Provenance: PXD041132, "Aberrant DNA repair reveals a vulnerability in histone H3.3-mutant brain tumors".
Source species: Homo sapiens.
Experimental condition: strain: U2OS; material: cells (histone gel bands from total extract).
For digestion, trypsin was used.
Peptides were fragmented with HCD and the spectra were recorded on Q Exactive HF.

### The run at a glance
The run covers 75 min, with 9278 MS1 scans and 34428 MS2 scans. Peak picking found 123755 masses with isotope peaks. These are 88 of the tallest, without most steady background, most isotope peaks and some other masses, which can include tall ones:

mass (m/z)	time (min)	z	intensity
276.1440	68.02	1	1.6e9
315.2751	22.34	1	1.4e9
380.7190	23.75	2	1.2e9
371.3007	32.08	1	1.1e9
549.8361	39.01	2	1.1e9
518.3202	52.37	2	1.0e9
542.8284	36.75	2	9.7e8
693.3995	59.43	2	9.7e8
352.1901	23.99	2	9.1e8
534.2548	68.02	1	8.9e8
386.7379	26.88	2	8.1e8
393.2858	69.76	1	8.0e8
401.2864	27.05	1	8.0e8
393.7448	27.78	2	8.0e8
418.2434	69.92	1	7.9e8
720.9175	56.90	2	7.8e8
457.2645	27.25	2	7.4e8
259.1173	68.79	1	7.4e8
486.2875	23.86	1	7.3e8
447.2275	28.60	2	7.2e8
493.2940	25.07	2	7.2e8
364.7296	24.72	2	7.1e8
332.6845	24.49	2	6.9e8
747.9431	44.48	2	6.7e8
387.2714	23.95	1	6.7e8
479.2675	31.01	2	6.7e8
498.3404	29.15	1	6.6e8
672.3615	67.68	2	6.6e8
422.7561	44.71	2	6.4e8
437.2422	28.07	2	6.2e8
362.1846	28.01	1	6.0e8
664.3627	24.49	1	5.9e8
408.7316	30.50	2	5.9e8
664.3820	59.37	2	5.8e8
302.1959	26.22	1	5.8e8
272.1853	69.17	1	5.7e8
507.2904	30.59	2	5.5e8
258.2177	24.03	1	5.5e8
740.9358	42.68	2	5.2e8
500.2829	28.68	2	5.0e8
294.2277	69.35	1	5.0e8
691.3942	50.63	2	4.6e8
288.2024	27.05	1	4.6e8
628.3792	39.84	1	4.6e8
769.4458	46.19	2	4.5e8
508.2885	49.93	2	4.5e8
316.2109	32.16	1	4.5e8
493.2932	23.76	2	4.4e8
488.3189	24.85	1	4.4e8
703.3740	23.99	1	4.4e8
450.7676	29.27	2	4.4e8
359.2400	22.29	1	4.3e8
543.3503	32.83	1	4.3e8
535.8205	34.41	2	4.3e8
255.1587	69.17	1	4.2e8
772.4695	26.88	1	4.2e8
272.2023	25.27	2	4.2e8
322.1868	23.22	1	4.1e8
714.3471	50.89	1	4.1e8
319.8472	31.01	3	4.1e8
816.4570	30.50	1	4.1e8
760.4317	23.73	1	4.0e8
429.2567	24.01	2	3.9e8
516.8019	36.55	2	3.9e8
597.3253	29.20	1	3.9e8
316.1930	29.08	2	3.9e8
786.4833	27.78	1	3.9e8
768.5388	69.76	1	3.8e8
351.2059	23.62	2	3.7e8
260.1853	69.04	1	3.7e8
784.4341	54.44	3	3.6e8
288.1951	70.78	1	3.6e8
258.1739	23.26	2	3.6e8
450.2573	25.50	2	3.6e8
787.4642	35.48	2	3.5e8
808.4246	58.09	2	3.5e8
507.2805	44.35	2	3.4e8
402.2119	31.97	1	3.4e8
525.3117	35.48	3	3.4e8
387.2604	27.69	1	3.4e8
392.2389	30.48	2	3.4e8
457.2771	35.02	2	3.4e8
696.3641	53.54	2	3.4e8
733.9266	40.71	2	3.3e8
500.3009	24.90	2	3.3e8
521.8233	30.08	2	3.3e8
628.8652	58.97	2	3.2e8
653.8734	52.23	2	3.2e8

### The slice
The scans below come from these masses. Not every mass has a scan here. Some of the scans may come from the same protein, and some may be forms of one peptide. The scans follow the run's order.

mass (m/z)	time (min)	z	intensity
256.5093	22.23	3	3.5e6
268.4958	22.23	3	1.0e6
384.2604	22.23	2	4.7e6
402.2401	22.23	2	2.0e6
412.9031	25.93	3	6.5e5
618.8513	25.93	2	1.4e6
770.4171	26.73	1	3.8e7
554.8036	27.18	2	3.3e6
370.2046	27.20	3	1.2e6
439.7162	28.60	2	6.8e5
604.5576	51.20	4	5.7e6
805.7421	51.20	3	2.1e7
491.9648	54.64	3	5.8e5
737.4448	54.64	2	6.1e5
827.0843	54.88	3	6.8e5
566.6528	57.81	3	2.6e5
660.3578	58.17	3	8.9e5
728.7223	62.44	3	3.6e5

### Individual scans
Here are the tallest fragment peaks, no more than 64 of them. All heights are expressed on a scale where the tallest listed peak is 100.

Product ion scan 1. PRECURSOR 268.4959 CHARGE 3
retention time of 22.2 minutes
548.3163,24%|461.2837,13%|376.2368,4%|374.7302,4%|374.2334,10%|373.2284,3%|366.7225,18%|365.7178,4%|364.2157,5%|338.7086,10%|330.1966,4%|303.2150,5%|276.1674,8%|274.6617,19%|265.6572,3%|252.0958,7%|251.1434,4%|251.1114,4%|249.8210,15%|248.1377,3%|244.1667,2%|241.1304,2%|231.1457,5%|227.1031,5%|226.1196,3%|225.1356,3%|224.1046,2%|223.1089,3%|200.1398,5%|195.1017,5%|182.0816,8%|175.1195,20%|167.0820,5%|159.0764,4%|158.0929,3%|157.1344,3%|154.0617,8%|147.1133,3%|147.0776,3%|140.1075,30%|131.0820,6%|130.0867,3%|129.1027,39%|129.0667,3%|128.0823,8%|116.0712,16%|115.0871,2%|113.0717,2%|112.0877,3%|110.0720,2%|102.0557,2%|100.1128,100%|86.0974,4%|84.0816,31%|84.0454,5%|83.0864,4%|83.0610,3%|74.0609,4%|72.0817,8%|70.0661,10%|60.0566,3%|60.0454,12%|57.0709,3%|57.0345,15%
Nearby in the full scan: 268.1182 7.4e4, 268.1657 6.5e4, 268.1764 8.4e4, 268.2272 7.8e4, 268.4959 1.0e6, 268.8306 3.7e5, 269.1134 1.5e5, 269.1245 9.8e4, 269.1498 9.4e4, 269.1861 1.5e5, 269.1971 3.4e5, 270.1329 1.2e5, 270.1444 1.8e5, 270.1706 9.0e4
Fragment ions: {"175.1195": "y1 +R", "303.2150": "y2 +K", "461.2837": "y4 +SA", "231.1457": "y4(2+)", "548.3163": "y5 +S", "274.6617": "y5(2+)", "366.7225": "y6(2+) +K[+56.0262]", "158.0929": "y1-NH3", "265.6572": "y5-H2O(2+)", "60.0454": "S immonium", "84.0816": "K-NH3 immonium", "112.0877": "R-NH3 immonium"}
First choice: AK[+56.0262]SSAKR, probability 90%

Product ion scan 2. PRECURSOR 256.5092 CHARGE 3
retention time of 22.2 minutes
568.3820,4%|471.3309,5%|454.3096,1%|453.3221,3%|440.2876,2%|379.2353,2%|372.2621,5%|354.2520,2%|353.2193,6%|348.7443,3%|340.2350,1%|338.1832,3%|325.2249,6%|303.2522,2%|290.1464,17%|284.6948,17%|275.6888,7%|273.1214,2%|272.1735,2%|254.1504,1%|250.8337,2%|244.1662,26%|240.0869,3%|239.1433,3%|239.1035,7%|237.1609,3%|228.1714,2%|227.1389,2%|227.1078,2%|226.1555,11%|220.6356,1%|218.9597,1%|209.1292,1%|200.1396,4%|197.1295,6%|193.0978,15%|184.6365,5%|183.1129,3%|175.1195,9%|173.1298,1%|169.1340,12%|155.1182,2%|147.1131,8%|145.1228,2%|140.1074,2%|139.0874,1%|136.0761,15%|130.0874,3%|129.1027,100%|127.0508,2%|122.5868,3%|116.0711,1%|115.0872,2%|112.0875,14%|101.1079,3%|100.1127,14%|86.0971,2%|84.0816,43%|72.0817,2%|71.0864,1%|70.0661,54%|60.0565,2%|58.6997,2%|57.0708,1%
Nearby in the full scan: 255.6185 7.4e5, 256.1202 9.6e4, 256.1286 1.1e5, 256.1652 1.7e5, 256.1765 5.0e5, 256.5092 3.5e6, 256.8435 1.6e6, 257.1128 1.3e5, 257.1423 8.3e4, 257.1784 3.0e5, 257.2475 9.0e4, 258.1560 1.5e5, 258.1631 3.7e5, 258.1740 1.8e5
Fragment ions: {"147.1131": "y1 +K", "244.1662": "y2 +P", "122.5868": "y2(2+)", "372.2621": "y3 +K", "471.3309": "y4 +V", "568.3820": "y5 +P", "284.6948": "y5(2+)", "348.7443": "y6(2+) +K", "200.1396": "b2 +AK", "129.1027": "y1-H2O", "130.0874": "y1-NH3", "226.1555": "y2-H2O", "227.1389": "y2-NH3", "354.2520": "y3-H2O", "453.3221": "y4-H2O", "183.1129": "b2-NH3", "379.2353": "b4-NH3", "250.8337": "precursor-NH3(3+)", "325.2249": "internal-KPV", "70.0661": "P immonium", "72.0817": "V immonium", "84.0816": "K-NH3 immonium", "101.1079": "K immonium"}
First choice: AKPVKPK, probability 99%

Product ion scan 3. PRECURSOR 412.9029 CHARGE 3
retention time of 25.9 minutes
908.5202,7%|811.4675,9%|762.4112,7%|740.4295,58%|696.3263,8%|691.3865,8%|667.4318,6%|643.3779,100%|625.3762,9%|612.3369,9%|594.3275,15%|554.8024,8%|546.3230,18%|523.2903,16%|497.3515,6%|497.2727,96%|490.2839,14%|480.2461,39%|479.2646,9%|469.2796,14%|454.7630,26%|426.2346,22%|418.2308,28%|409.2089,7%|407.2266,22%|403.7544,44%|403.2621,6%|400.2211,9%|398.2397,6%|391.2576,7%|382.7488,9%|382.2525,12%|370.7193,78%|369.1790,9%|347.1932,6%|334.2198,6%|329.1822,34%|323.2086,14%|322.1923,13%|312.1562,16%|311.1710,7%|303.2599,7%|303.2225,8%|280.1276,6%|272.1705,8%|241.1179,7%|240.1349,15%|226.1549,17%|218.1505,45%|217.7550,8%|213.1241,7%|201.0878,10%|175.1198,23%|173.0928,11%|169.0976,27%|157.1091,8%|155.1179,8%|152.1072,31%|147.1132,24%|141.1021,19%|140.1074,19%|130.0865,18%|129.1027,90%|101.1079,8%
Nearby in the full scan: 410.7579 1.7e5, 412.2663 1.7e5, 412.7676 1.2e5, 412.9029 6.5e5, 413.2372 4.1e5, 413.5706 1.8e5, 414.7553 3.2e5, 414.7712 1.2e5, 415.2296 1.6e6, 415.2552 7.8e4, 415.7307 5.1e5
Fragment ions: {"147.1132": "y1 +K", "218.1505": "y2 +A", "347.1932": "y3 +E", "418.2308": "y4 +A", "546.3230": "y5 +K", "643.3779": "y6 +P", "322.1923": "y6(2+)", "740.4295": "y7 +P", "370.7193": "y7(2+)", "811.4675": "y8 +A", "908.5202": "y9 +P", "454.7630": "y9(2+)", "490.2839": "y10(2+) +A", "554.8024": "y11(2+) +E", "329.1822": "b3 +KEA", "426.2346": "b4 +P", "497.2727": "b5 +A", "594.3275": "b6 +P", "129.1027": "y1-H2O", "130.0865": "y1-NH3", "400.2211": "y4-H2O", "240.1349": "b2-H2O", "241.1179": "b2-NH3", "311.1710": "b3-H2O", "312.1562": "b3-NH3", "409.2089": "b4-NH3", "479.2646": "b5-H2O", "480.2461": "b5-NH3", "101.1079": "a1", "398.2397": "a4", "469.2796": "a5", "407.2266": "precursor-NH3(3+)", "141.1021": "internal-AP-CO", "169.0976": "internal-AP", "173.0928": "internal-EA-CO", "201.0878": "internal-EA", "226.1549": "internal-PK", "323.2086": "internal-PPK", "369.1790": "internal-EAPA", "523.2903": "internal-PPKAE"}
First choice: KEAPAPPKAEAK, probability 99%

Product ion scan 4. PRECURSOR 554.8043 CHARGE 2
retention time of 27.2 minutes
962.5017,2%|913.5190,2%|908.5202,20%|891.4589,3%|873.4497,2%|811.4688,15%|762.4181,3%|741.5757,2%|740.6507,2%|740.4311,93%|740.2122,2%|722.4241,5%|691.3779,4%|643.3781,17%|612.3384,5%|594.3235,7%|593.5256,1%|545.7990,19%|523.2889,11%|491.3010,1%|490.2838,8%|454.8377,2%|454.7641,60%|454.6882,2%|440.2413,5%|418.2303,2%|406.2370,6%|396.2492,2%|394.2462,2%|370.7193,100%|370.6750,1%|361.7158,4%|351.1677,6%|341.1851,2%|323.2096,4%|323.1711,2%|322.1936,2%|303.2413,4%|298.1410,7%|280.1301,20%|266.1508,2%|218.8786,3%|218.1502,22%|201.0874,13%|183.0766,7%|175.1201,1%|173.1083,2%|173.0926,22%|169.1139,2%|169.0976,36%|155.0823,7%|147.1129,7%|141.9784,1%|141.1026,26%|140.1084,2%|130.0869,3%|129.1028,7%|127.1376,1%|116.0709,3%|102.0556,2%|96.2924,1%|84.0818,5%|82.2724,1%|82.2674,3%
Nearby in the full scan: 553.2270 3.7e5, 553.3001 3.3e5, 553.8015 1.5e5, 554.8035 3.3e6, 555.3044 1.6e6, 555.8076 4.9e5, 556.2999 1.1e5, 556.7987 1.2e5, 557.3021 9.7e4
Compared with scan 3, the neutral mass is about 128.09 Da lighter. The peaks in common include that scan's y6, y6(2+), y7, y7(2+), y8, y9, y9(2+) and y10(2+). Shifted by that mass: scan 3's b3 to 201.0874 (b2 here), b4 to 298.1410 (b3 here).
Fragment ions: {"147.1129": "y1 +K", "218.1502": "y2 +A", "418.2303": "y4 +AE", "643.3781": "y6 +PK", "322.1936": "y6(2+)", "740.4311": "y7 +P", "370.7193": "y7(2+)", "811.4688": "y8 +A", "406.2370": "y8(2+)", "908.5202": "y9 +P", "454.7641": "y9(2+)", "490.2838": "y10(2+) +A", "201.0874": "b2 +EA", "298.1410": "b3 +P", "691.3779": "b7", "762.4181": "b8 +A", "891.4589": "b9 +E", "962.5017": "b10 +A", "129.1028": "y1-H2O", "130.0869": "y1-NH3", "722.4241": "y7-H2O", "361.7158": "y7-H2O(2+)", "183.0766": "b2-H2O", "280.1301": "b3-H2O", "351.1677": "b4-H2O", "873.4497": "b9-H2O", "102.0556": "a1", "173.0926": "a2", "545.7990": "precursor-H2O(2+)", "141.1026": "internal-AP-CO", "169.0976": "internal-AP", "266.1508": "internal-PAP", "323.2096": "internal-PPK", "394.2462": "internal-APPK", "491.3010": "internal-PAPPK", "523.2889": "internal-PPKAE", "594.3235": "internal-PPKAEA", "84.0818": "K-NH3 immonium"}
First choice: EAPAPPKAEAK, probability 99%

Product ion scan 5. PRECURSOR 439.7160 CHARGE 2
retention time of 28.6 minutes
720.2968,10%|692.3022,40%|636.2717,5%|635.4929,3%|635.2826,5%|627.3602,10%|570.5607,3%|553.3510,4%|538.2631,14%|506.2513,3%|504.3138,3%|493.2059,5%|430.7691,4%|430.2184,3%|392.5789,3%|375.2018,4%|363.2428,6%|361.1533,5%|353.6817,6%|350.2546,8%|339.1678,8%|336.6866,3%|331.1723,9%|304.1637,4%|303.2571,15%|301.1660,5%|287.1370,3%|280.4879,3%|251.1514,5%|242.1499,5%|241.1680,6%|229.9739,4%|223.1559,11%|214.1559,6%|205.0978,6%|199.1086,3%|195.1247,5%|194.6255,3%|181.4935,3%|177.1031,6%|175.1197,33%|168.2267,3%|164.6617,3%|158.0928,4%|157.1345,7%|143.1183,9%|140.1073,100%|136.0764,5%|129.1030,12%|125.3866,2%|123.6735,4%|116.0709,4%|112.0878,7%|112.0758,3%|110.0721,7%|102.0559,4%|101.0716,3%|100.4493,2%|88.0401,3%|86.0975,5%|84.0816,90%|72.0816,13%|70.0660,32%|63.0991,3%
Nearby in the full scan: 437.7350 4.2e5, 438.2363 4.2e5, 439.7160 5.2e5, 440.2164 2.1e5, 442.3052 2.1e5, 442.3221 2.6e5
Fragment ions: nothing assigned
First choice: no peptide assigned

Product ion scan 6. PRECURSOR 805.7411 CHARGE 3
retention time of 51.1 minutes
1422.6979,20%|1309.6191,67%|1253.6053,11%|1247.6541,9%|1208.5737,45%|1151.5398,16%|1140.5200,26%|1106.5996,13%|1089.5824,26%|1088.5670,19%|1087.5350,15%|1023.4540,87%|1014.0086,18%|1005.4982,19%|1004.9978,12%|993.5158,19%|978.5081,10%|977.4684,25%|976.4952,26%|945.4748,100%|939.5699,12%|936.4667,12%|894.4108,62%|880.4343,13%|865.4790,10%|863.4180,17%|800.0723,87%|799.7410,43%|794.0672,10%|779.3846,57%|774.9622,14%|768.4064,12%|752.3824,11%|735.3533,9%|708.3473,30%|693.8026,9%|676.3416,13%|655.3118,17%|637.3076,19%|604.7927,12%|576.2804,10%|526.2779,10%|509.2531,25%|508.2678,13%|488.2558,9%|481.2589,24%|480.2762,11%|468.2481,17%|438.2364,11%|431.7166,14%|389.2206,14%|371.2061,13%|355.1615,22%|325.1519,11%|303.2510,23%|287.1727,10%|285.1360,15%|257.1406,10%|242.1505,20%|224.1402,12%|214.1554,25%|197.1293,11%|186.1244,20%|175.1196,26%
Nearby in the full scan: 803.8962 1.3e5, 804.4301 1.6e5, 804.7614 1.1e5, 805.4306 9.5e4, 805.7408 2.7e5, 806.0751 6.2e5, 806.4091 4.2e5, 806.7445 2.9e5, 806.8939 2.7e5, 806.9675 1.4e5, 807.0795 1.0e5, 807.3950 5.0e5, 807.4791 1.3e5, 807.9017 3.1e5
Fragment ions: {"175.1196": "y1 +R", "637.3076": "y5", "708.3473": "y6 +A", "779.3846": "y7 +A", "894.4108": "y8 +D", "1023.4540": "y9 +E", "1151.5398": "y10 +K", "576.2804": "y10(2+)", "1208.5737": "y11 +G", "604.7927": "y11(2+)", "1309.6191": "y12 +T", "655.3118": "y12(2+)", "1422.6979": "y13 +I", "768.4064": "y14(2+) +L", "945.4748": "y17(2+) +PEQ", "1014.0086": "y18(2+) +H", "676.3416": "y18(3+)", "1087.5350": "y19(2+) +F", "242.1505": "b2 +QL", "389.2206": "b3 +F", "526.2779": "b4 +H", "752.3824": "b6 +PE", "880.4343": "b7 +Q", "993.5158": "b8 +L", "1106.5996": "b9 +I", "936.4667": "y17-H2O(2+)", "1004.9978": "y18-H2O(2+)", "1005.4982": "y18-NH3(2+)", "224.1402": "b2-H2O", "371.2061": "b3-H2O", "508.2678": "b4-H2O", "509.2531": "b4-NH3", "735.3533": "b6-NH3", "863.4180": "b7-NH3", "431.7166": "b7-H2O(2+)", "976.4952": "b8-NH3", "488.2558": "b8-H2O(2+)", "1089.5824": "b9-NH3", "1247.6541": "b11-NH3", "214.1554": "a2", "799.7410": "precursor-H2O(3+)", "800.0723": "precursor-NH3(3+)", "186.1244": "internal-GK", "257.1406": "internal-FH-CO", "285.1360": "internal-FH", "287.1727": "internal-TGK", "355.1615": "internal-PEQ", "468.2481": "internal-PEQL"}
First choice: QLFHPEQLITGKEDAANNYAR, probability 99%

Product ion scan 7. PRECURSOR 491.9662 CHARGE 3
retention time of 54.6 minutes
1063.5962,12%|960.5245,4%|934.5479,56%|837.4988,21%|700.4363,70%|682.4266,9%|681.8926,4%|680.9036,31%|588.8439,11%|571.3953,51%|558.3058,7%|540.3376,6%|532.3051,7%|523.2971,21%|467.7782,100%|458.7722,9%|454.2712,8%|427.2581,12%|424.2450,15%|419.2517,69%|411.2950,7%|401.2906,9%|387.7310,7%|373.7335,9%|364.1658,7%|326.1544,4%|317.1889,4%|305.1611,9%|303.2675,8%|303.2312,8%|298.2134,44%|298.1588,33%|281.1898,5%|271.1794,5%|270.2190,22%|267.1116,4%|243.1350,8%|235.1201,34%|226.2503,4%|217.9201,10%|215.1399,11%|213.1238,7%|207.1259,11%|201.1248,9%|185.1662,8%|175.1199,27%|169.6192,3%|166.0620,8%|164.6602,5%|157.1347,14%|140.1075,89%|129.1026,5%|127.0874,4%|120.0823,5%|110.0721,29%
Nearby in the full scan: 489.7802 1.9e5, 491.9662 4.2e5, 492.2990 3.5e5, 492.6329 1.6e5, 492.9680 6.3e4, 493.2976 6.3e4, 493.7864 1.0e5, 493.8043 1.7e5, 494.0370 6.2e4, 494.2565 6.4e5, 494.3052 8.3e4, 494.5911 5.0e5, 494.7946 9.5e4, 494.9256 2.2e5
Fragment ions: {"175.1199": "y1 +R", "401.2906": "y3 +LL", "571.3953": "y5 +GL", "700.4363": "y6 +E", "837.4988": "y7 +H", "419.2517": "y7(2+)", "934.5479": "y8 +P", "467.7782": "y8(2+)", "1063.5962": "y9 +E", "532.3051": "y9(2+)", "588.8439": "y10(2+) +L", "680.9036": "y11(2+) +K[+56.0262]", "454.2712": "y11(3+)", "298.2134": "b2 +LK[+56.0262]", "411.2950": "b3 +L", "540.3376": "b4 +E", "387.7310": "b6(2+) +PH", "960.5245": "b8 +EG", "271.1794": "y2-NH3", "682.4266": "y6-H2O", "458.7722": "y8-H2O(2+)", "523.2971": "y9-H2O(2+)", "281.1898": "b2-NH3", "270.2190": "a2", "207.1259": "internal-PH-CO", "215.1399": "internal-LE-CO", "235.1201": "internal-PH", "243.1350": "internal-LE", "267.1116": "internal-HE", "364.1658": "internal-EPH", "427.2581": "internal-K[+56.0262]LE", "110.0721": "H immonium"}
First choice: LK[+56.0262]LEPHEGLLLR, probability 90%

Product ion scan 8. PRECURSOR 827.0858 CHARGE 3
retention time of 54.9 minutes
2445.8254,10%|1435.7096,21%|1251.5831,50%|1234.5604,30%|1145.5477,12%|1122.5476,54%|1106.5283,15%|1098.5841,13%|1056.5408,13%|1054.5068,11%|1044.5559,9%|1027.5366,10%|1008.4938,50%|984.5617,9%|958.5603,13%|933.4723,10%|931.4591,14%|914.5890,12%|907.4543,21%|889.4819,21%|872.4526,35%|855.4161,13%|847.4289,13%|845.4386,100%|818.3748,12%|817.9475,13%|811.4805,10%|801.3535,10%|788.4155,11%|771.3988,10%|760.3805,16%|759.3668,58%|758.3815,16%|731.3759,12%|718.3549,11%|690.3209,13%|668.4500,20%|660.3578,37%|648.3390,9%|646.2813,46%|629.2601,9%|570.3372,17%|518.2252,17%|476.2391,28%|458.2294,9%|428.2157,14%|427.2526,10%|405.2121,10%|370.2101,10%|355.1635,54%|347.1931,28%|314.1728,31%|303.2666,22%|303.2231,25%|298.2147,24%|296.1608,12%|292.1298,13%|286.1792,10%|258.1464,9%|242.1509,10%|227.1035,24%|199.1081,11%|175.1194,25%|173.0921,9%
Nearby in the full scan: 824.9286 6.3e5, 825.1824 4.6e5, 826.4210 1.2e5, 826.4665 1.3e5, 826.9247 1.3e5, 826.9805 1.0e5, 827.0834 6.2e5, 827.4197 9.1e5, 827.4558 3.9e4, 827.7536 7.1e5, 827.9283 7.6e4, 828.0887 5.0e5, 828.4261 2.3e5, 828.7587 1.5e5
Fragment ions: {"347.1931": "y3 +AEK", "476.2391": "y4 +E", "660.3578": "y5 +K[+56.0262]", "788.4155": "y6 +Q", "845.4386": "y7 +G", "1008.4938": "y8 +Y", "1122.5476": "y9 +N", "1251.5831": "y10 +E", "1435.7096": "y11 +K[+56.0262]", "718.3549": "y11(2+)", "173.0921": "b2 +AT", "690.3209": "b6", "818.3748": "b7 +Q", "931.4591": "b8 +I", "1044.5559": "b9 +L", "258.1464": "y2-H2O", "458.2294": "y4-H2O", "771.3988": "y6-NH3", "1234.5604": "y10-NH3", "1145.5477": "y18-NH3(2+)", "801.3535": "b7-NH3", "242.1509": "a3", "199.1081": "internal-TP", "227.1035": "internal-PE", "286.1792": "internal-K[+56.0262]E-CO", "292.1298": "internal-QY", "296.1608": "internal-K[+56.0262]E-H2O", "298.2147": "internal-LK[+56.0262]", "314.1728": "internal-K[+56.0262]E", "355.1635": "internal-PEQ", "370.2101": "internal-GQK[+56.0262]", "405.2121": "internal-YQI", "427.2526": "internal-LK[+56.0262]E", "428.2157": "internal-K[+56.0262]EN", "518.2252": "internal-PEQY", "646.2813": "internal-PEQYQ", "759.3668": "internal-PEQYQI"}
First choice: ATPEQYQILK[+56.0262]ENYGQK[+56.0262]EAEK, probability 90%

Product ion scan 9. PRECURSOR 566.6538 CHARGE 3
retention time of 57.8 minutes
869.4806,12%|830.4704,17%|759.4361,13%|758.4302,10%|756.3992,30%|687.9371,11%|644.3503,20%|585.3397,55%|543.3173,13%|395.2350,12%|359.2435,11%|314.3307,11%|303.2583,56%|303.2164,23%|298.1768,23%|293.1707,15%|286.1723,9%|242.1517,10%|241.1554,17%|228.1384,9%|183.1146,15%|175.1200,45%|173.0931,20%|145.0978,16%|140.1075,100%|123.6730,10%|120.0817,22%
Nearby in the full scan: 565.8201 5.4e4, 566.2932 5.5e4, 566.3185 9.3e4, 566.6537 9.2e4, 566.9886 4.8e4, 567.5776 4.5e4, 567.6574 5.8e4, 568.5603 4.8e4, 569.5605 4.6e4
Fragment ions: {"175.1200": "y1 +R", "359.2435": "y3 +IA", "585.3397": "y5 +PE", "293.1707": "y5(2+)", "756.3992": "y7 +GN", "869.4806": "y8 +L", "173.0931": "b2 +TA", "286.1723": "b3 +L", "644.3503": "b6 +QVM", "145.0978": "a2"}
First choice: TALQVMK[+56.0262]LGNPEIAR selected as M+1, probability 90%

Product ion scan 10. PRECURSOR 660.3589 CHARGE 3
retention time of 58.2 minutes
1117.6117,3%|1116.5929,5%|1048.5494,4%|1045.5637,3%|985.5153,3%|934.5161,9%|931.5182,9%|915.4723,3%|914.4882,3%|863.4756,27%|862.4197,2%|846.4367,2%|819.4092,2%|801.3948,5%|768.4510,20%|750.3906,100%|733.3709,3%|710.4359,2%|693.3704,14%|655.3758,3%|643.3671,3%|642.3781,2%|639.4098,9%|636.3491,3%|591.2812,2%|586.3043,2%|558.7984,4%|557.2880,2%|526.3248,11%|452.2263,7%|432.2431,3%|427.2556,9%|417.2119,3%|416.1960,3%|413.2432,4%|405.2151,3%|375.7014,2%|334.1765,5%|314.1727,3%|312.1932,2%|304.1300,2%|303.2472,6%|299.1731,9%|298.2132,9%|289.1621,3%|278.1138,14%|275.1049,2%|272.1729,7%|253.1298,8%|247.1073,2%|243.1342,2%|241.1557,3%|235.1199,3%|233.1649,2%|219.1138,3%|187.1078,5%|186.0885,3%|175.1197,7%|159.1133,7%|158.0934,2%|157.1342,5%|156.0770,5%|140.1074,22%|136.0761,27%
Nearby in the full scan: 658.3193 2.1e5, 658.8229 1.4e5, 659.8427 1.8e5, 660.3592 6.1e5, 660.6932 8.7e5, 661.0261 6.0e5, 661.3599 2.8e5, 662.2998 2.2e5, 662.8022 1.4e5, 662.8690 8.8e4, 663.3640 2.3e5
Fragment ions: {"175.1197": "y1 +R", "289.1621": "y2 +N", "452.2263": "y3 +Y", "636.3491": "y4 +K[+56.0262]", "693.3704": "y5 +G", "750.3906": "y6 +G", "375.7014": "y6(2+)", "863.4756": "y7 +I", "432.2431": "y7(2+)", "934.5161": "y8 +A", "1048.5494": "y9 +N", "298.2132": "b2 +LK[+56.0262]", "427.2556": "b3 +E", "526.3248": "b4 +V", "639.4098": "b5 +L", "768.4510": "b6 +E", "931.5182": "b7 +Y", "1045.5637": "b8 +N", "1116.5929": "b9 +A", "558.7984": "b9(2+)", "158.0934": "y1-NH3", "733.3709": "y6-NH3", "914.4882": "b7-NH3", "186.0885": "internal-NA", "243.1342": "internal-LE", "278.1138": "internal-YN", "299.1731": "internal-NAI", "314.1727": "internal-K[+56.0262]E", "405.2151": "internal-GK[+56.0262]Y", "413.2432": "internal-K[+56.0262]EV", "136.0761": "Y immonium"}
First choice: LK[+56.0262]EVLEYNAIGGK[+56.0262]YNR, probability 85%

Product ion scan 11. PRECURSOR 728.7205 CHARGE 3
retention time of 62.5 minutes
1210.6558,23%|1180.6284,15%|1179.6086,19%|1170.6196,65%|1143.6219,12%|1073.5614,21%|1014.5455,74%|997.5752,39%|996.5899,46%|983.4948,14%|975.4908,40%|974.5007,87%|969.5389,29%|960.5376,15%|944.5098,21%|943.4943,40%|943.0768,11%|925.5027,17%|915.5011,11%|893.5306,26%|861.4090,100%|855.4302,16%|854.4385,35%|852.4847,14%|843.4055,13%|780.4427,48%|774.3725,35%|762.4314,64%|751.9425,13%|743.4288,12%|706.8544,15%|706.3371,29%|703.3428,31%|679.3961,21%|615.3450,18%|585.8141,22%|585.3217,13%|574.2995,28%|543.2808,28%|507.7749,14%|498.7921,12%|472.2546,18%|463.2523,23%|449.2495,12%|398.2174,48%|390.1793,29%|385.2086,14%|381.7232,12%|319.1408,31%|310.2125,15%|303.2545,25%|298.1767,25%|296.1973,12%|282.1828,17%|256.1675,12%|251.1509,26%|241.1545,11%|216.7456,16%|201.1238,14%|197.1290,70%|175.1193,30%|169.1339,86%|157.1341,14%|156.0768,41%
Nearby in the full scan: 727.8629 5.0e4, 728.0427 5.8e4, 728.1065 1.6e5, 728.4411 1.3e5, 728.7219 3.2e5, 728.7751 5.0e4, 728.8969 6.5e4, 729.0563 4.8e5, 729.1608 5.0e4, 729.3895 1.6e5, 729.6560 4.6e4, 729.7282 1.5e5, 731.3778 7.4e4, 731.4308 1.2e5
Fragment ions: {"156.0768": "y1 +H", "319.1408": "y2 +Y", "390.1793": "y3 +A", "574.2995": "y4 +K[+56.0262]", "703.3428": "y5 +E", "774.3725": "y6 +A", "861.4090": "y7 +S", "974.5007": "y8 +I", "1073.5614": "y9 +V", "1170.6196": "y10 +P", "585.8141": "y10(2+)", "251.1509": "b2 +IH", "398.2174": "b3 +F", "679.3961": "b6 +PLA", "780.4427": "b7 +T", "943.4943": "b8 +Y", "472.2546": "b8(2+)", "1014.5455": "b9 +A", "507.7749": "b9(2+)", "1210.6558": "b11 +PV", "843.4055": "y7-H2O", "762.4314": "b7-H2O", "381.7232": "b7-H2O(2+)", "925.5027": "b8-H2O", "463.2523": "b8-H2O(2+)", "169.1339": "internal-PV-CO", "197.1290": "internal-PV", "201.1238": "internal-IS", "256.1675": "internal-K[+56.0262]A", "282.1828": "internal-PLA", "310.2125": "internal-PVI", "385.2086": "internal-AEK[+56.0262]"}
First choice: IHFPLATYAPVISAEK[+56.0262]AYH, probability 90%

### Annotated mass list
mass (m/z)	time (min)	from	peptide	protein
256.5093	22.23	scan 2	AKPVKPK	H1-0
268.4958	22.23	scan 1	AK[+56.0262]SSAKR	H1-0
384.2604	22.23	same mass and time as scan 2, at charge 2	AKPVKPK	H1-0
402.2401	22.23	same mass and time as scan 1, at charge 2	AK[+56.0262]SSAKR	H1-0
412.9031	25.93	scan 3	KEAPAPPKAEAK	RPL23A
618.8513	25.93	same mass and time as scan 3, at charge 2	KEAPAPPKAEAK	RPL23A
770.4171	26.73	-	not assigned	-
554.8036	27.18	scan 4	EAPAPPKAEAK	RPL23A
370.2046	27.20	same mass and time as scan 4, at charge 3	EAPAPPKAEAK	RPL23A
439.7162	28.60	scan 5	not assigned	-
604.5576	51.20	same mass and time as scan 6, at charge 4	QLFHPEQLITGKEDAANNYAR	TUBA1B (or a close relative)
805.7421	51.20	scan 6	QLFHPEQLITGKEDAANNYAR	TUBA1B (or a close relative)
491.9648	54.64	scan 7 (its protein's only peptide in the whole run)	LK[+56.0262]LEPHEGLLLR	SLC3A2 (rests on one peptide)
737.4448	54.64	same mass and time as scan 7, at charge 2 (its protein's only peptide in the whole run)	LK[+56.0262]LEPHEGLLLR	SLC3A2 (rests on one peptide)
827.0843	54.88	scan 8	ATPEQYQILK[+56.0262]ENYGQK[+56.0262]EAEK	FDPS
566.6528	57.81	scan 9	TALQVMK[+56.0262]LGNPEIAR selected as M+1	CDKN2C
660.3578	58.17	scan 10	LK[+56.0262]EVLEYNAIGGK[+56.0262]YNR	FDPS
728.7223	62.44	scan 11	IHFPLATYAPVISAEK[+56.0262]AYH	TUBA1B (or a close relative)

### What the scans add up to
- Scans 1 and 2: 2 peptides of Histone H1.0 (H1-0, P07305). These scans cover residues 176-189 of its 194 residues.
- Scans 3 and 4: 2 peptides of Large ribosomal subunit protein uL23 (RPL23A, P62750). These scans cover residues 7-18 of its 156 residues.
- Scans 6 and 11: 2 peptides of Tubulin alpha-1B chain (TUBA1B, P68363). These scans cover residues 85-105 and 265-283 of its 451 residues. Each could also come from a close relative.
- Scans 8 and 10: 2 peptides of Farnesyl pyrophosphate synthase (FDPS, P14324). These scans cover residues 111-126 and 344-363 of its 419 residues.